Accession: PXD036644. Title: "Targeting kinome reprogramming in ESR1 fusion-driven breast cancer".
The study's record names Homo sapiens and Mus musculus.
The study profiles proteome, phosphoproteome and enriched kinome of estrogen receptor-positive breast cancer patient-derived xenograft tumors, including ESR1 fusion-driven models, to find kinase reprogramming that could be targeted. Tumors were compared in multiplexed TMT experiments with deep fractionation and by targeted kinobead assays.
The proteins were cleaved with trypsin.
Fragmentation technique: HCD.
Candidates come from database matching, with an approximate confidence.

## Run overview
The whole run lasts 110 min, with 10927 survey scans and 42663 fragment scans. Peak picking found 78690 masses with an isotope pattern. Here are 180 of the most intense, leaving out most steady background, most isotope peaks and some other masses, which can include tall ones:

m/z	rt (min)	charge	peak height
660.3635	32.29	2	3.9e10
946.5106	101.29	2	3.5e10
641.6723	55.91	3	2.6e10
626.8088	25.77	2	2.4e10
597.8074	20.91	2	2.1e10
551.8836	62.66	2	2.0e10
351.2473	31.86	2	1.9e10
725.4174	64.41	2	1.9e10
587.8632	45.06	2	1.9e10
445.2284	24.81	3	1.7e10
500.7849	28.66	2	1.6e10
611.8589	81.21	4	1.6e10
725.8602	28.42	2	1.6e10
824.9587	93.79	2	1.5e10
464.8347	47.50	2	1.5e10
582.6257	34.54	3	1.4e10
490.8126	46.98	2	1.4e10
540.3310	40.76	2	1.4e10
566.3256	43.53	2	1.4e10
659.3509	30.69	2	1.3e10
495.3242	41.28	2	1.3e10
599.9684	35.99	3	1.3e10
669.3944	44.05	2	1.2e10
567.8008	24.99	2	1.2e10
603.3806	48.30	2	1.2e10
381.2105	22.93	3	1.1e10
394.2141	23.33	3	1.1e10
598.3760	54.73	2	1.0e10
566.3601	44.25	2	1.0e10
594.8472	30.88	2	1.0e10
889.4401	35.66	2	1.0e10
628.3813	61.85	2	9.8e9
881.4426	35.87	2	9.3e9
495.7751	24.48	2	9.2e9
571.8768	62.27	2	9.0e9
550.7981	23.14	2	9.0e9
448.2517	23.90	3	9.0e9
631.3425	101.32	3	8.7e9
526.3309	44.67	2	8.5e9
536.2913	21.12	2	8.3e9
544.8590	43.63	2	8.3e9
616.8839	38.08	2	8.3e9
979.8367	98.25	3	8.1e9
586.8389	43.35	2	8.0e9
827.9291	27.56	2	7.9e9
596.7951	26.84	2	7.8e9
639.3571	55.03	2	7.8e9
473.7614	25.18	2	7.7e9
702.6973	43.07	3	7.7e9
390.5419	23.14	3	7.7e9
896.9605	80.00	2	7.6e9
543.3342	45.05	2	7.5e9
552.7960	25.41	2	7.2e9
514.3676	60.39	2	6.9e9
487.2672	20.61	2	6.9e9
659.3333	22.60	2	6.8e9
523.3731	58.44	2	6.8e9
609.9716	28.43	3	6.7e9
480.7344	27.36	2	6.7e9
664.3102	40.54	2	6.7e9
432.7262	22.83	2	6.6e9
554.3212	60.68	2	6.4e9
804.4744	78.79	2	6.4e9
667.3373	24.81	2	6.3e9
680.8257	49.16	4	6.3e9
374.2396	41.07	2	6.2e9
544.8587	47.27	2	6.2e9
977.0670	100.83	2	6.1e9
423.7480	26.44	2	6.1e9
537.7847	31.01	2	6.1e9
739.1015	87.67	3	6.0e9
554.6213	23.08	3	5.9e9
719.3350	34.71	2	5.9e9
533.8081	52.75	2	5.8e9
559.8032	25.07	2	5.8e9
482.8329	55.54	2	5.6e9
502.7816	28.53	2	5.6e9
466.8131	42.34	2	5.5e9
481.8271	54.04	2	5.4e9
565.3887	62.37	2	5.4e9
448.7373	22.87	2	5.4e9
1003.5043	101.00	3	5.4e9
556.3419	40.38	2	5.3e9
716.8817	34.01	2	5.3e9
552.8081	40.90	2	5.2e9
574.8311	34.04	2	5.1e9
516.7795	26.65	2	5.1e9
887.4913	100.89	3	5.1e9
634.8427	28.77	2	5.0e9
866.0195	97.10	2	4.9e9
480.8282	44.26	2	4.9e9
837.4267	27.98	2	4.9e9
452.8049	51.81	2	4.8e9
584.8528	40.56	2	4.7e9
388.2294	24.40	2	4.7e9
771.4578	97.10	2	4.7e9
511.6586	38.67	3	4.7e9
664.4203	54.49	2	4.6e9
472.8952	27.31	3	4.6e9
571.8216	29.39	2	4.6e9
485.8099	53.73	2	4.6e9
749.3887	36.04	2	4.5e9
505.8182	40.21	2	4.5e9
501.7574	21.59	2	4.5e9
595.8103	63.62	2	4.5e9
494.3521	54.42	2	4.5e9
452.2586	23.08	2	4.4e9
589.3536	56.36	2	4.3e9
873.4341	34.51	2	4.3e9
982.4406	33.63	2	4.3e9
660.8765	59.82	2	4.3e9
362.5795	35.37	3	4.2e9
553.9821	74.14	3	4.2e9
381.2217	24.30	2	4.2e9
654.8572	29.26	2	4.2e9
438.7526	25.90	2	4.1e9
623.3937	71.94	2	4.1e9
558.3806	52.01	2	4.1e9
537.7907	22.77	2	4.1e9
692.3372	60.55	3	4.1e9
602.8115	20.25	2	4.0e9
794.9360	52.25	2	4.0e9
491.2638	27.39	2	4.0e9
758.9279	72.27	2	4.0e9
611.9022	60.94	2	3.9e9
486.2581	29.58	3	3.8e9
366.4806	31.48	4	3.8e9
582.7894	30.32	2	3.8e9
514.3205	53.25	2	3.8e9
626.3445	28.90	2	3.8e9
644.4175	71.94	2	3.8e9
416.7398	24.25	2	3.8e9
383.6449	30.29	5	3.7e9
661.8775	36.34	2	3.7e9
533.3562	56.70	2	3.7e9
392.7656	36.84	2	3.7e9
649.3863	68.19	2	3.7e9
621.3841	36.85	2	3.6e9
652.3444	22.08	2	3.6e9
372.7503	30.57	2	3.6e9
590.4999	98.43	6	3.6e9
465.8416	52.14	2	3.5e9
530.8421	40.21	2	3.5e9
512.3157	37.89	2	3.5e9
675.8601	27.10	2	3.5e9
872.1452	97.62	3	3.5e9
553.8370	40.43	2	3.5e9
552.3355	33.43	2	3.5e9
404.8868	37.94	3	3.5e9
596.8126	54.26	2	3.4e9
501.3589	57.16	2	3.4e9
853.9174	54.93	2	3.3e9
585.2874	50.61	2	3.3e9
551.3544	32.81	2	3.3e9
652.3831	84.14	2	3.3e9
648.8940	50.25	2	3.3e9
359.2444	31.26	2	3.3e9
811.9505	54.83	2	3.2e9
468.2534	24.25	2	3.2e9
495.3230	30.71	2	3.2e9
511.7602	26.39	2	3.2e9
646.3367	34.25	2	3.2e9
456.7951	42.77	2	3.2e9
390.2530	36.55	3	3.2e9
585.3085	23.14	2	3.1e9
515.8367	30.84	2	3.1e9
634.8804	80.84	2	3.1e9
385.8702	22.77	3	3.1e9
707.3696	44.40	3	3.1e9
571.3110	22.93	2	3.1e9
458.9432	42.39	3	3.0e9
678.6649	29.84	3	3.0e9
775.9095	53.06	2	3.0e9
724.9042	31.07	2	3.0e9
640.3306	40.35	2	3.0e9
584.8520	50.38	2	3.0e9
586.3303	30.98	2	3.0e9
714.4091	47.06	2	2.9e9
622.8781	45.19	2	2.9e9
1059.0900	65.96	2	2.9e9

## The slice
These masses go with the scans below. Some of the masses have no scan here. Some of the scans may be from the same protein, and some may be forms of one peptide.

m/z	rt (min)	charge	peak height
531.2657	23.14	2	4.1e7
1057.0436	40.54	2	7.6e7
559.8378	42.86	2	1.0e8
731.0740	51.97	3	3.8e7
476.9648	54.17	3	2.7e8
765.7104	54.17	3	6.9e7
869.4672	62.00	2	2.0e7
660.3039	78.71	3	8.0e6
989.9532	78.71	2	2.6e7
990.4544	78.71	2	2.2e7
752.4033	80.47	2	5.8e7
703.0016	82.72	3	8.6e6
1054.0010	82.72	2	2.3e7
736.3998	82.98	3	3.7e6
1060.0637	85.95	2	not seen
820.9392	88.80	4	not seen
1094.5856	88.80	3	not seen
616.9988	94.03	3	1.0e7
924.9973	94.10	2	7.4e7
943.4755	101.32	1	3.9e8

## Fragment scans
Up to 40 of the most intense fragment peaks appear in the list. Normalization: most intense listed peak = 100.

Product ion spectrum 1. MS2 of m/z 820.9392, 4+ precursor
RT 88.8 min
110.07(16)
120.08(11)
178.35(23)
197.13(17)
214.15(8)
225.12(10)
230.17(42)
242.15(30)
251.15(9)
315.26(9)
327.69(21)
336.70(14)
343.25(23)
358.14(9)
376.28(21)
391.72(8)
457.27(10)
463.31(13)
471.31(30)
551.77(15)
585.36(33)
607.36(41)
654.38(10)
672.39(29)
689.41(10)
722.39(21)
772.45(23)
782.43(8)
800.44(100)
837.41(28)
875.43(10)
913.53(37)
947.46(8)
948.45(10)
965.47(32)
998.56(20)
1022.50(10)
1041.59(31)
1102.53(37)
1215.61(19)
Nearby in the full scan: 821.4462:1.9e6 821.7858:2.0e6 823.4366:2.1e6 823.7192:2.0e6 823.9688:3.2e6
Candidates:
1) (tmt)-IQNSQLQLQLNQDLSILHQDDGSSK(tmt) [near certain]
Protein: Homeobox protein PKNOX1 (PKNOX1, P55347)
Peak assignments: 110.07 [imm(H)], 214.15 [internal-QL-CO], 230.17 [intact tag], 242.15 [internal-QL], 251.15 [internal-LH], 315.26 [a1], 343.25 [b1], 358.14 [internal-NQD], 376.28 [y1], 463.31 [y2], 471.31 [b2], 551.77 [y8²⁺], 585.36 [b3], 607.36 [y4], 654.38 [b4-H2O], 672.39 [b4], 722.39 [y5], 772.45 [a5], 782.43 [b5-H2O], 800.44 [b5], 837.41 [y6], 913.53 [b6], 947.46 [y7-H2O], 948.45 [y7-NH3], 965.47 [y7], 1041.59 [b7], 1102.53 [y8], 1215.61 [y9]

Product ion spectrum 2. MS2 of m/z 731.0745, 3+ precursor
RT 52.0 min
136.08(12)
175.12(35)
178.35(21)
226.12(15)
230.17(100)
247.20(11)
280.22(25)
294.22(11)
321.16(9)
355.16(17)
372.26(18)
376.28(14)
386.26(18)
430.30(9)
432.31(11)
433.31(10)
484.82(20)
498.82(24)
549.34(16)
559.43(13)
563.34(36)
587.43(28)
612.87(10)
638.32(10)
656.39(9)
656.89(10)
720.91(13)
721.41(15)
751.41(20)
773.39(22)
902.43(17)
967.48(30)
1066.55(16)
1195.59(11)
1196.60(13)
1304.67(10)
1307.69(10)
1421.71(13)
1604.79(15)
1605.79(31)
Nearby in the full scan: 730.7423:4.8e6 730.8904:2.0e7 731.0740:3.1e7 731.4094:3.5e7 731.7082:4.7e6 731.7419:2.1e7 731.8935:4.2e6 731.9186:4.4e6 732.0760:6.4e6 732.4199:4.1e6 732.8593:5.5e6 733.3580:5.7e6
Candidates:
1) (tmt)-K(tmt)PSPQEVSELQATYR [near certain]
Protein: Activating signal cointegrator 1 (TRIP4, Q15650)
Peak assignments: 136.08 [imm(Y)], 175.12 [y1], 226.12 [internal-PQ], 230.17 [intact tag], 294.22 [b1²⁺], 321.16 [y2-NH3], 355.16 [internal-PQE], 386.26 [b3²⁺], 498.82 [b5²⁺], 559.43 [a1], 563.34 [b6²⁺], 587.43 [b1], 612.87 [b7²⁺], 638.32 [y5], 656.39 [b8²⁺], 656.89 [b8²⁺+i], 720.91 [b9²⁺], 721.41 [b9²⁺+i], 751.41 [y6], 967.48 [y8], 1066.55 [y9], 1195.59 [y10], 1196.60 [y10+i], 1604.79 [y14]

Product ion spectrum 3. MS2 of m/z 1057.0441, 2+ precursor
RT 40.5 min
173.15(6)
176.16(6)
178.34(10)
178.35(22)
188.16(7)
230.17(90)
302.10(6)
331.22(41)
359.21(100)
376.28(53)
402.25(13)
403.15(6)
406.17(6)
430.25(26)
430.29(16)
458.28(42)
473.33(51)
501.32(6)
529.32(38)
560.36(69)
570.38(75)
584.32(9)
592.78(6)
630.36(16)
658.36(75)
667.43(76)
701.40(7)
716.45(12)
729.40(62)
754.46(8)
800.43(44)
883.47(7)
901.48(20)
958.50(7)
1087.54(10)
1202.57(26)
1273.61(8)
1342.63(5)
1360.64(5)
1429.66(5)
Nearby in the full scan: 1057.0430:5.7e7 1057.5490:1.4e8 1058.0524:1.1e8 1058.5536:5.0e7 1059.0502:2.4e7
Candidates:
1) (tmt)-EAPGPNGATEEDGVPSK(tmt) [very likely]
Protein: Choline-phosphate cytidylyltransferase A (PCYT1A, P49585)
Peak assignments: 230.17 [intact tag], 302.10 [internal-EDG], 331.22 [a1], 359.21 [b1], 376.28 [y1], 402.25 [a2], 430.25 [b2], 560.36 [y3], 584.32 [b4], 716.45 [y5]
Likely also present: (tmt)-EVAEAATGEDASSPPPK(tmt) (2+), giving 458.28 [b2], 473.33 [y2], 529.32 [b3], 570.38 [y3], 658.36 [b4], 667.43 [y4], 729.40 [b5], 754.46 [y5], 800.43 [b6], 901.48 [b7], 958.50 [b8], 1087.54 [b9], 1202.57 [b10], 1273.61 [b11], 1360.64 [b12]

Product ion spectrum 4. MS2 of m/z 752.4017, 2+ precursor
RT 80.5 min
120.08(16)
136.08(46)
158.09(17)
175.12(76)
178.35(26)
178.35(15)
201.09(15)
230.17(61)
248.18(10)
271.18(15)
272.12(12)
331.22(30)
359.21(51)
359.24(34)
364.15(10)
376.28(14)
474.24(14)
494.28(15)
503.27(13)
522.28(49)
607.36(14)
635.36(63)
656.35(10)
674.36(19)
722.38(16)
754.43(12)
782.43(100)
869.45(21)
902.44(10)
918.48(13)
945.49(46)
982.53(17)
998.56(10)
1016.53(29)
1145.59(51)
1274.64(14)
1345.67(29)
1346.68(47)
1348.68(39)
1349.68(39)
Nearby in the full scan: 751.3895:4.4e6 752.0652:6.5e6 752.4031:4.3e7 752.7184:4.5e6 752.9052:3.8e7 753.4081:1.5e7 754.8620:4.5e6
Candidates:
1) (tmt)-EYLFYAEALR [near certain]
Protein: Sorting nexin-4 (SNX4, O95219)
Peak assignments: 120.08 [imm(F)], 136.08 [imm(Y)], 158.09 [y1-NH3], 175.12 [y1], 201.09 [internal-AE], 230.17 [intact tag], 271.18 [y2-NH3], 272.12 [internal-AEA], 331.22 [a1], 359.21 [b1], 359.24 [y3], 364.15 [internal-YAE], 494.28 [a2], 522.28 [b2], 607.36 [a3], 635.36 [b3], 722.38 [y6], 754.43 [a4], 782.43 [b4], 869.45 [y7], 945.49 [b5], 982.53 [y8], 1016.53 [b6]

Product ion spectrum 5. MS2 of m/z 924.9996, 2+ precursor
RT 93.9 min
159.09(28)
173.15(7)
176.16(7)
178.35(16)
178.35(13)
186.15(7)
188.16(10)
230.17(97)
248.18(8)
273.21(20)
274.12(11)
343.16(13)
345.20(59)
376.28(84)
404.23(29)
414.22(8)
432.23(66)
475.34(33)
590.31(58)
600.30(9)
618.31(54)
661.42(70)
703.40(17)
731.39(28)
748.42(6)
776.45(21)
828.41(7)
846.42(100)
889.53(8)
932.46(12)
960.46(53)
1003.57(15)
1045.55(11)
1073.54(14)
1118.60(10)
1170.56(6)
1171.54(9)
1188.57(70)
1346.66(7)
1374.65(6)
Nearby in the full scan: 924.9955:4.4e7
Candidates:
1) (tmt)-DSWLDNIDWVK(tmt) [near certain]
Protein: CD2 antigen cytoplasmic tail-binding protein 2 (CD2BP2, O95400)
Peak assignments: 159.09 [imm(W)], 230.17 [intact tag], 274.12 [internal-SW], 343.16 [internal-LDN], 345.20 [b1], 376.28 [y1], 404.23 [a2], 414.22 [b2-H2O], 432.23 [b2], 475.34 [y2], 590.31 [a3], 600.30 [b3-H2O], 618.31 [b3], 661.42 [y3], 703.40 [a4], 731.39 [b4], 776.45 [y4], 828.41 [b5-H2O], 846.42 [b5], 889.53 [y5], 932.46 [a6], 960.46 [b6], 1003.57 [y6], 1045.55 [a7], 1073.54 [b7], 1118.60 [y7], 1170.56 [b8-H2O], 1171.54 [b8-NH3], 1188.57 [b8], 1346.66 [a9], 1374.65 [b9]

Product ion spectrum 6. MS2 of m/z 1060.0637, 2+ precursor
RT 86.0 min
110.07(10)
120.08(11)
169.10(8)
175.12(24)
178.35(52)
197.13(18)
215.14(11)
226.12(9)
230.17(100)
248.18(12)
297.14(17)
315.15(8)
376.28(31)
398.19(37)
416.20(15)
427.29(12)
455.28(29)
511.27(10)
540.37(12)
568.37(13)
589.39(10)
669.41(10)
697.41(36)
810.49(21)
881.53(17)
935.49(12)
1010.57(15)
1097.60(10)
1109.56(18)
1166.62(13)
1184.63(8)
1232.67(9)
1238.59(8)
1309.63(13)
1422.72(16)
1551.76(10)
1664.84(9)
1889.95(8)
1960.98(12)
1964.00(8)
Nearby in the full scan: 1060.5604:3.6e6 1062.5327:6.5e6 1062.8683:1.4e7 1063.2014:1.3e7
Candidates:
1) (tmt)-PQLELAESSPAASFLSSR [near certain]
Protein: 2-(3-amino-3-carboxypropyl)histidine synthase subunit 2 (DPH2, Q9BQC3)
Peak assignments: 120.08 [imm(F)], 169.10 [internal-PA], 175.12 [y1], 230.17 [intact tag], 427.29 [a2], 455.28 [b2], 540.37 [a3], 568.37 [b3], 669.41 [a4], 697.41 [b4], 810.49 [b5], 881.53 [b6], 935.49 [y9], 1010.57 [b7], 1097.60 [b8], 1109.56 [y11], 1166.62 [b9-H2O], 1184.63 [b9], 1238.59 [y12], 1309.63 [y13], 1422.72 [y14], 1551.76 [y15], 1664.84 [y16]

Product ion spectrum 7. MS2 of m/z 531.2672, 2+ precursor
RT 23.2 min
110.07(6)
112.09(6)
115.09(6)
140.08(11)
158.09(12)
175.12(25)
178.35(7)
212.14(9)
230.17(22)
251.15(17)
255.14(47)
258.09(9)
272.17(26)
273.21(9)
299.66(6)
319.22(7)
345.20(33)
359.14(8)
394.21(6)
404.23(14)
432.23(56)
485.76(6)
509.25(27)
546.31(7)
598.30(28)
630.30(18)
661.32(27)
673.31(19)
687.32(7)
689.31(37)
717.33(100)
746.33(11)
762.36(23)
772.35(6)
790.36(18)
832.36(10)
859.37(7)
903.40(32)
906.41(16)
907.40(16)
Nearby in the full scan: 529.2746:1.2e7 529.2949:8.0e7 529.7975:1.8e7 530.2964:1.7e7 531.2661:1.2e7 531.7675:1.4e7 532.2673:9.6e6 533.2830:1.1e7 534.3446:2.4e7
Candidates:
1) (tmt)-DSPC(cam)TPR [near certain]
Protein: Regulatory-associated protein of mTOR (RPTOR, Q8N122)
Peak assignments: 112.09 [imm(R-NH3)], 158.09 [y1-NH3], 175.12 [y1], 230.17 [intact tag], 255.14 [y2-NH3], 258.09 [internal-PC(cam)], 272.17 [y2], 345.20 [b1], 359.14 [internal-PC(cam)T], 404.23 [a2], 432.23 [b2], 630.30 [y5], 661.32 [a4], 689.31 [b4], 717.33 [y6], 762.36 [a5], 772.35 [b5-H2O], 790.36 [b5]

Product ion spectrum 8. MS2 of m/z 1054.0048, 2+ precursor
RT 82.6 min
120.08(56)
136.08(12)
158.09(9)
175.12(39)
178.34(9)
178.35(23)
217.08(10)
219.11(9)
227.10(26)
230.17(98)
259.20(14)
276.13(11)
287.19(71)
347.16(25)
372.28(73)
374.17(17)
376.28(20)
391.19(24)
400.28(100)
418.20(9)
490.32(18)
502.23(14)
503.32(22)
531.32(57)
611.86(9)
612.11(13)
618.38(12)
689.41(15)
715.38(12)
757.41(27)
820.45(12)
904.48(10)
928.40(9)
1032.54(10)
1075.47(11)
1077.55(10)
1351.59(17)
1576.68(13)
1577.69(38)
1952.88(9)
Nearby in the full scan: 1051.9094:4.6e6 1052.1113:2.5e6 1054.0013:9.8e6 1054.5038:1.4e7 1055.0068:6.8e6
Candidates:
1) (tmt)-GLMPEFQFGTYSESER [near certain]
Protein: Lipid scramblase CLPTM1L (CLPTM1L, Q96KA5)
Peak assignments: 120.08 [imm(F)], 136.08 [imm(Y)], 158.09 [y1-NH3], 175.12 [y1], 217.08 [internal-SE], 227.10 [internal-PE], 230.17 [intact tag], 259.20 [a1], 276.13 [internal-FQ], 287.19 [b1], 372.28 [a2], 374.17 [y3-NH3], 391.19 [y3], 400.28 [b2], 502.23 [y4-H2O], 503.32 [a3], 531.32 [b3], 757.41 [b5], 904.48 [b6], 928.40 [y8], 1032.54 [b7], 1075.47 [y9], 1576.68 [y13]

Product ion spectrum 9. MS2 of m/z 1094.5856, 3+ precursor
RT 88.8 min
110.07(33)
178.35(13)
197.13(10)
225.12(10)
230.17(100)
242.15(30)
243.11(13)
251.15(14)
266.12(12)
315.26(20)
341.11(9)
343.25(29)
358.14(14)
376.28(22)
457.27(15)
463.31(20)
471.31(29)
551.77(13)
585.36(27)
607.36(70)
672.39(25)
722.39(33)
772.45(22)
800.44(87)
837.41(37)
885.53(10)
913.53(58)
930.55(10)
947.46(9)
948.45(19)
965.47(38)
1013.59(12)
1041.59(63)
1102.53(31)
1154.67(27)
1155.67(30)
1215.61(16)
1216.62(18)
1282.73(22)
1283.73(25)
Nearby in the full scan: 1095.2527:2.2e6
Candidates:
1) (tmt)-IQNSQLQLQLNQDLSILHQDDGSSK(tmt) picked at isotope +1 [likely]
2) (tmt)-IQNSQLQLQLN(deam)QDLSILHQDDGSSK(tmt) [long shot]
3) (tmt)-IQNSQLQLQLNQ(deam)DLSILHQDDGSSK(tmt) [long shot]
A deamidated peptide is hard to tell from a heavier isotope of the unmodified one.
Protein: Homeobox protein PKNOX1 (PKNOX1, P55347)
Peak assignments (first sequence): 110.07 [imm(H)], 230.17 [intact tag], 242.15 [internal-QL], 243.11 [internal-QN], 251.15 [internal-LH], 266.12 [internal-HQ], 315.26 [a1], 343.25 [b1], 358.14 [internal-NQD], 376.28 [y1], 463.31 [y2], 471.31 [b2], 551.77 [y8²⁺], 585.36 [b3], 607.36 [y4], 672.39 [b4], 722.39 [y5], 772.45 [a5], 800.44 [b5], 837.41 [y6], 885.53 [a6], 913.53 [b6], 947.46 [y7-H2O], 948.45 [y7-NH3], 965.47 [y7], 1013.59 [a7], 1041.59 [b7], 1102.53 [y8], 1154.67 [b8], 1155.67 [b8+i], 1215.61 [y9], 1216.62 [y9+i], 1282.73 [b9], 1283.73 [b9+i]

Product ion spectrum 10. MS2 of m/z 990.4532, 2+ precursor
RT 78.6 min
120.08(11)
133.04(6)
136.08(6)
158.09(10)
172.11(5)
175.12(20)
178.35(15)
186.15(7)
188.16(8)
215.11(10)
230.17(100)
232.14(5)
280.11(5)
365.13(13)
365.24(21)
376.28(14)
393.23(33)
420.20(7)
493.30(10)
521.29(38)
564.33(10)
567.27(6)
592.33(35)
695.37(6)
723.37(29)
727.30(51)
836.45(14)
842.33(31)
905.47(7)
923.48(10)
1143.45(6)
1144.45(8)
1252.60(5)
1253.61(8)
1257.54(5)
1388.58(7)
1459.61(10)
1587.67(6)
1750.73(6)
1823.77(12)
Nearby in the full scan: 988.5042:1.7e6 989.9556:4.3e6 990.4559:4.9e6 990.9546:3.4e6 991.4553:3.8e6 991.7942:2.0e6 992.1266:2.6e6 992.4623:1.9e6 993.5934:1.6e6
Candidates:
1) (tmt)-YQAMLSVDDC(cam)FGMGR picked at isotope +1 [near certain]
Protein: Prolyl 4-hydroxylase subunit alpha-2 (P4HA2, O15460)
Peak assignments: 120.08 [imm(F)], 133.04 [imm(C(cam))], 136.08 [imm(Y)], 158.09 [y1-NH3], 175.12 [y1], 215.11 [y2-NH3], 230.17 [intact tag], 232.14 [y2], 365.13 [internal-C(cam)FG], 365.24 [a1], 393.23 [b1], 420.20 [y4], 493.30 [a2], 521.29 [b2], 564.33 [a3], 567.27 [y5], 592.33 [b3], 695.37 [a4], 723.37 [b4], 727.30 [y6], 836.45 [b5], 842.33 [y7], 905.47 [b6-H2O], 923.48 [b6], 1143.45 [y10], 1144.45 [y10+i], 1252.60 [b9], 1253.61 [b9+i]

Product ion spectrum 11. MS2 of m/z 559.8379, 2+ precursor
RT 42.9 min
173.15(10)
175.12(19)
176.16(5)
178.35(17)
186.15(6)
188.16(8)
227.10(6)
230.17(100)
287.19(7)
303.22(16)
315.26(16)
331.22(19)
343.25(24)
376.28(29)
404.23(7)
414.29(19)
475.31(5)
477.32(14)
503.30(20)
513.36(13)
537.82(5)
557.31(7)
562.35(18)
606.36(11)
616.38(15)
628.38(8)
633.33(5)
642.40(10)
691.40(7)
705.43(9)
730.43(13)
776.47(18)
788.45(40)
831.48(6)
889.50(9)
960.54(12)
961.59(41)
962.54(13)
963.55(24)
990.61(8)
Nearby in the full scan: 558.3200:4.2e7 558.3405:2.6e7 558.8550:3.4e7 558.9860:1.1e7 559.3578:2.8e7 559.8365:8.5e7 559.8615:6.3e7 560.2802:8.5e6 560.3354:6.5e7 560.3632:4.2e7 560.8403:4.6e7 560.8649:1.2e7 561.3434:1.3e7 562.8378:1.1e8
Candidates:
1) (tmt)-SSVINTLR [very likely]
Protein: Nucleolar GTP-binding protein 2 (GNL2, Q13823)
Peak assignments: 175.12 [y1], 230.17 [intact tag], 404.23 [b2], 475.31 [a3], 503.30 [b3], 616.38 [b4], 730.43 [b5], 831.48 [b6]

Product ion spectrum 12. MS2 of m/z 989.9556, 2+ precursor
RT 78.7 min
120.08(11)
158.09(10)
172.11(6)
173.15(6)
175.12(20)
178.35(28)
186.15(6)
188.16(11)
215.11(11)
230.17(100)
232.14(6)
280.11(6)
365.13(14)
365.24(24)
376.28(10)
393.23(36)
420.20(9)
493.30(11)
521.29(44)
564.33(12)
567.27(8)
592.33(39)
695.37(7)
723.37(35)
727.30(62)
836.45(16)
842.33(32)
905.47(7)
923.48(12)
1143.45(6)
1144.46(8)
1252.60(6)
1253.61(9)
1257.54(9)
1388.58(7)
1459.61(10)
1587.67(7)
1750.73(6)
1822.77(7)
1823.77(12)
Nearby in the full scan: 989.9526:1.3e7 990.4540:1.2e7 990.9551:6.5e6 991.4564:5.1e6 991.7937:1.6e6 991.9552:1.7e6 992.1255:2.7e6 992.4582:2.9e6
Candidates:
1) (tmt)-YQAMLSVDDC(cam)FGMGR [near certain]
Protein: Prolyl 4-hydroxylase subunit alpha-2 (P4HA2, O15460)
Peak assignments: 120.08 [imm(F)], 158.09 [y1-NH3], 175.12 [y1], 215.11 [y2-NH3], 230.17 [intact tag], 232.14 [y2], 365.13 [internal-C(cam)FG], 365.24 [a1], 393.23 [b1], 420.20 [y4], 493.30 [a2], 521.29 [b2], 564.33 [a3], 567.27 [y5], 592.33 [b3], 695.37 [a4], 723.37 [b4], 727.30 [y6], 836.45 [b5], 842.33 [y7], 905.47 [b6-H2O], 923.48 [b6], 1143.45 [y10], 1144.46 [y10+i], 1252.60 [b9], 1253.61 [b9+i]

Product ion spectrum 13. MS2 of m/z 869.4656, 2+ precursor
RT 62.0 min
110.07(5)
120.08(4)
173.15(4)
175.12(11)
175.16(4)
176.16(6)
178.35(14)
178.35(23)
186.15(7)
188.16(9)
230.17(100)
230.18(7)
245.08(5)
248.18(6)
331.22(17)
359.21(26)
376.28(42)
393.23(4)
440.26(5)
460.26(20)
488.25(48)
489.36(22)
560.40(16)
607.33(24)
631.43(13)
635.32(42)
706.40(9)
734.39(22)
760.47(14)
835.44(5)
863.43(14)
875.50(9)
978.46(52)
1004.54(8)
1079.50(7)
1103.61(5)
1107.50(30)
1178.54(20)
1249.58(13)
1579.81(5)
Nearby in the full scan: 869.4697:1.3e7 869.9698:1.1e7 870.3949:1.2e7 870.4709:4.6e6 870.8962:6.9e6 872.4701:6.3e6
Candidates:
1) (tmt)-EEFVEDEAALK(tmt) [near certain]
Protein: Protein unc-45 homolog A (Unc45a, Q99KD5, Mus musculus)
Peak assignments: 120.08 [imm(F)], 230.17 [intact tag], 245.08 [internal-ED], 331.22 [a1], 359.21 [b1], 376.28 [y1], 460.26 [a2], 488.25 [b2], 489.36 [y2], 560.40 [y3], 607.33 [a3], 631.43 [y4], 635.32 [b3], 706.40 [a4], 734.39 [b4], 760.47 [y5], 835.44 [a5], 863.43 [b5], 875.50 [y6], 978.46 [b6], 1004.54 [y7], 1079.50 [a7], 1103.61 [y8], 1107.50 [b7], 1178.54 [b8], 1249.58 [b9]

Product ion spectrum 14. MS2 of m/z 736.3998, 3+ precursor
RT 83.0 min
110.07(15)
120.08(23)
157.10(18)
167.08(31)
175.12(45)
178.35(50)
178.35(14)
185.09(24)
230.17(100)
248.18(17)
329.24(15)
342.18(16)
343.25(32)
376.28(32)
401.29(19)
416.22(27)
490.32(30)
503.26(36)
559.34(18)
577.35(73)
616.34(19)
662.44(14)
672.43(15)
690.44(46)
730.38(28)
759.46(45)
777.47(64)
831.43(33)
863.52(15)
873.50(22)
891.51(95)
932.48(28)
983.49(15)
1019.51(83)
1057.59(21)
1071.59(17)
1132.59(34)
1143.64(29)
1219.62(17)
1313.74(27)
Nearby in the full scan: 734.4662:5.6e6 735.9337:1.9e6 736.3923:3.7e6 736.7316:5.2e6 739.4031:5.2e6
Candidates:
1) (tmt)-LFSLSNPSLSTTNLSGPSR [near certain]
Protein: CREB-regulated transcription coactivator 3 (CRTC3, Q6UUV7)
Peak assignments: 120.08 [imm(F)], 157.10 [internal-PS-CO], 167.08 [internal-PS-H2O], 175.12 [y1], 185.09 [internal-PS], 230.17 [intact tag], 342.18 [y3-NH3], 343.25 [b1], 416.22 [y4], 490.32 [b2], 503.26 [y5], 559.34 [b3-H2O], 577.35 [b3], 616.34 [y6], 662.44 [a4], 672.43 [b4-H2O], 690.44 [b4], 730.38 [y7], 759.46 [b5-H2O], 777.47 [b5], 831.43 [y8], 863.52 [a6], 873.50 [b6-H2O], 891.51 [b6], 932.48 [y9], 1019.51 [y10], 1057.59 [b8-H2O], 1132.59 [y11], 1219.62 [y12]

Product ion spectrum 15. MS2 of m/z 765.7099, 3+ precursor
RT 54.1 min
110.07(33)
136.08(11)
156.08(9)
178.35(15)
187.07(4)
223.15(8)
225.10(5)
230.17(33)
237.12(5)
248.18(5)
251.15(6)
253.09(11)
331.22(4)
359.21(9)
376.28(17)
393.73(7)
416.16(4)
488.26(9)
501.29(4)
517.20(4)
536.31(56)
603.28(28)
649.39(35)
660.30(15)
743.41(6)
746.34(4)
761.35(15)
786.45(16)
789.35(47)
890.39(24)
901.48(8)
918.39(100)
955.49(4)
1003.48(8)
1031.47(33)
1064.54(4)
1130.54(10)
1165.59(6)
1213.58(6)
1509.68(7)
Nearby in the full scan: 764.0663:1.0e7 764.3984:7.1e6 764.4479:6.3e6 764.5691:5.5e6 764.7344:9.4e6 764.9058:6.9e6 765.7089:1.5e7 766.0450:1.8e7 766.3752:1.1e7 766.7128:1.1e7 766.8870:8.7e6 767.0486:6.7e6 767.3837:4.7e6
Candidates:
1) (tmt)-EEDGEEIVTYDHLC(cam)K(tmt) [near certain]
Protein: Protein Churchill (CHURC1, Q8WUH1)
Peak assignments: 110.07 [imm(H)], 136.08 [imm(Y)], 187.07 [internal-GE], 223.15 [internal-HL-CO], 225.10 [internal-DH-CO], 230.17 [intact tag], 251.15 [internal-HL], 253.09 [internal-DH], 331.22 [a1], 359.21 [b1], 376.28 [y1], 393.73 [y4²⁺], 416.16 [internal-YDH], 488.26 [b2], 517.20 [internal-TYDH], 536.31 [y2], 603.28 [b3], 649.39 [y3], 660.30 [b4], 761.35 [a5], 786.45 [y4], 789.35 [b5], 890.39 [a6], 901.48 [y5], 918.39 [b6], 1003.48 [a7], 1031.47 [b7], 1064.54 [y6], 1130.54 [b8], 1165.59 [y7], 1213.58 [b9-H2O], 1509.68 [b11]

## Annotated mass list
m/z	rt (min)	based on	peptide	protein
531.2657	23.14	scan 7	(tmt)-DSPC(cam)TPR	RPTOR
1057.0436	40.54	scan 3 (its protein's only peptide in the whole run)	(tmt)-EAPGPNGATEEDGVPSK(tmt)	PCYT1A (rests on one peptide)
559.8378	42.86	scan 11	(tmt)-SSVINTLR	GNL2
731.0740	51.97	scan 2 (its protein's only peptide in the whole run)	(tmt)-K(tmt)PSPQEVSELQATYR	TRIP4 (rests on one peptide)
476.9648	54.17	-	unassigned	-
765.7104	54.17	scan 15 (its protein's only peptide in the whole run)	(tmt)-EEDGEEIVTYDHLC(cam)K(tmt)	CHURC1 (rests on one peptide)
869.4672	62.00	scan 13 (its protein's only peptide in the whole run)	(tmt)-EEFVEDEAALK(tmt)	Unc45a (rests on one peptide)
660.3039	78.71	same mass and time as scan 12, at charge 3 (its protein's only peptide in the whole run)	(tmt)-YQAMLSVDDC(cam)FGMGR	P4HA2 (rests on one peptide)
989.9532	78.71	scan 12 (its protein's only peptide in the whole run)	(tmt)-YQAMLSVDDC(cam)FGMGR	P4HA2 (rests on one peptide)
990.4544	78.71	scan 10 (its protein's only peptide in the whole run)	(tmt)-YQAMLSVDDC(cam)FGMGR picked at isotope +1	P4HA2 (rests on one peptide)
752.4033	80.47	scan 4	(tmt)-EYLFYAEALR	SNX4
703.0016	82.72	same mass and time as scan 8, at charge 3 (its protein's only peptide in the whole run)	(tmt)-GLMPEFQFGTYSESER	CLPTM1L (rests on one peptide)
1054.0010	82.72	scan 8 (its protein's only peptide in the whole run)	(tmt)-GLMPEFQFGTYSESER	CLPTM1L (rests on one peptide)
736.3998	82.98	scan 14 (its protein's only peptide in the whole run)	(tmt)-LFSLSNPSLSTTNLSGPSR	CRTC3 (rests on one peptide)
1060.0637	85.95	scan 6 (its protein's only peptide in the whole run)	(tmt)-PQLELAESSPAASFLSSR	DPH2 (rests on one peptide)
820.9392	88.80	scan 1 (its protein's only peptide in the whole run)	(tmt)-IQNSQLQLQLNQDLSILHQDDGSSK(tmt)	PKNOX1 (rests on one peptide)
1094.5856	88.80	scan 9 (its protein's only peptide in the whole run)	(tmt)-IQNSQLQLQLNQDLSILHQDDGSSK(tmt) picked at isotope +1 (uncertain)	PKNOX1 (rests on one peptide)
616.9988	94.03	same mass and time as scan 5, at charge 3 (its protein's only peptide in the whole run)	(tmt)-DSWLDNIDWVK(tmt)	CD2BP2 (rests on one peptide)
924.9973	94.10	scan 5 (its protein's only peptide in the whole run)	(tmt)-DSWLDNIDWVK(tmt)	CD2BP2 (rests on one peptide)
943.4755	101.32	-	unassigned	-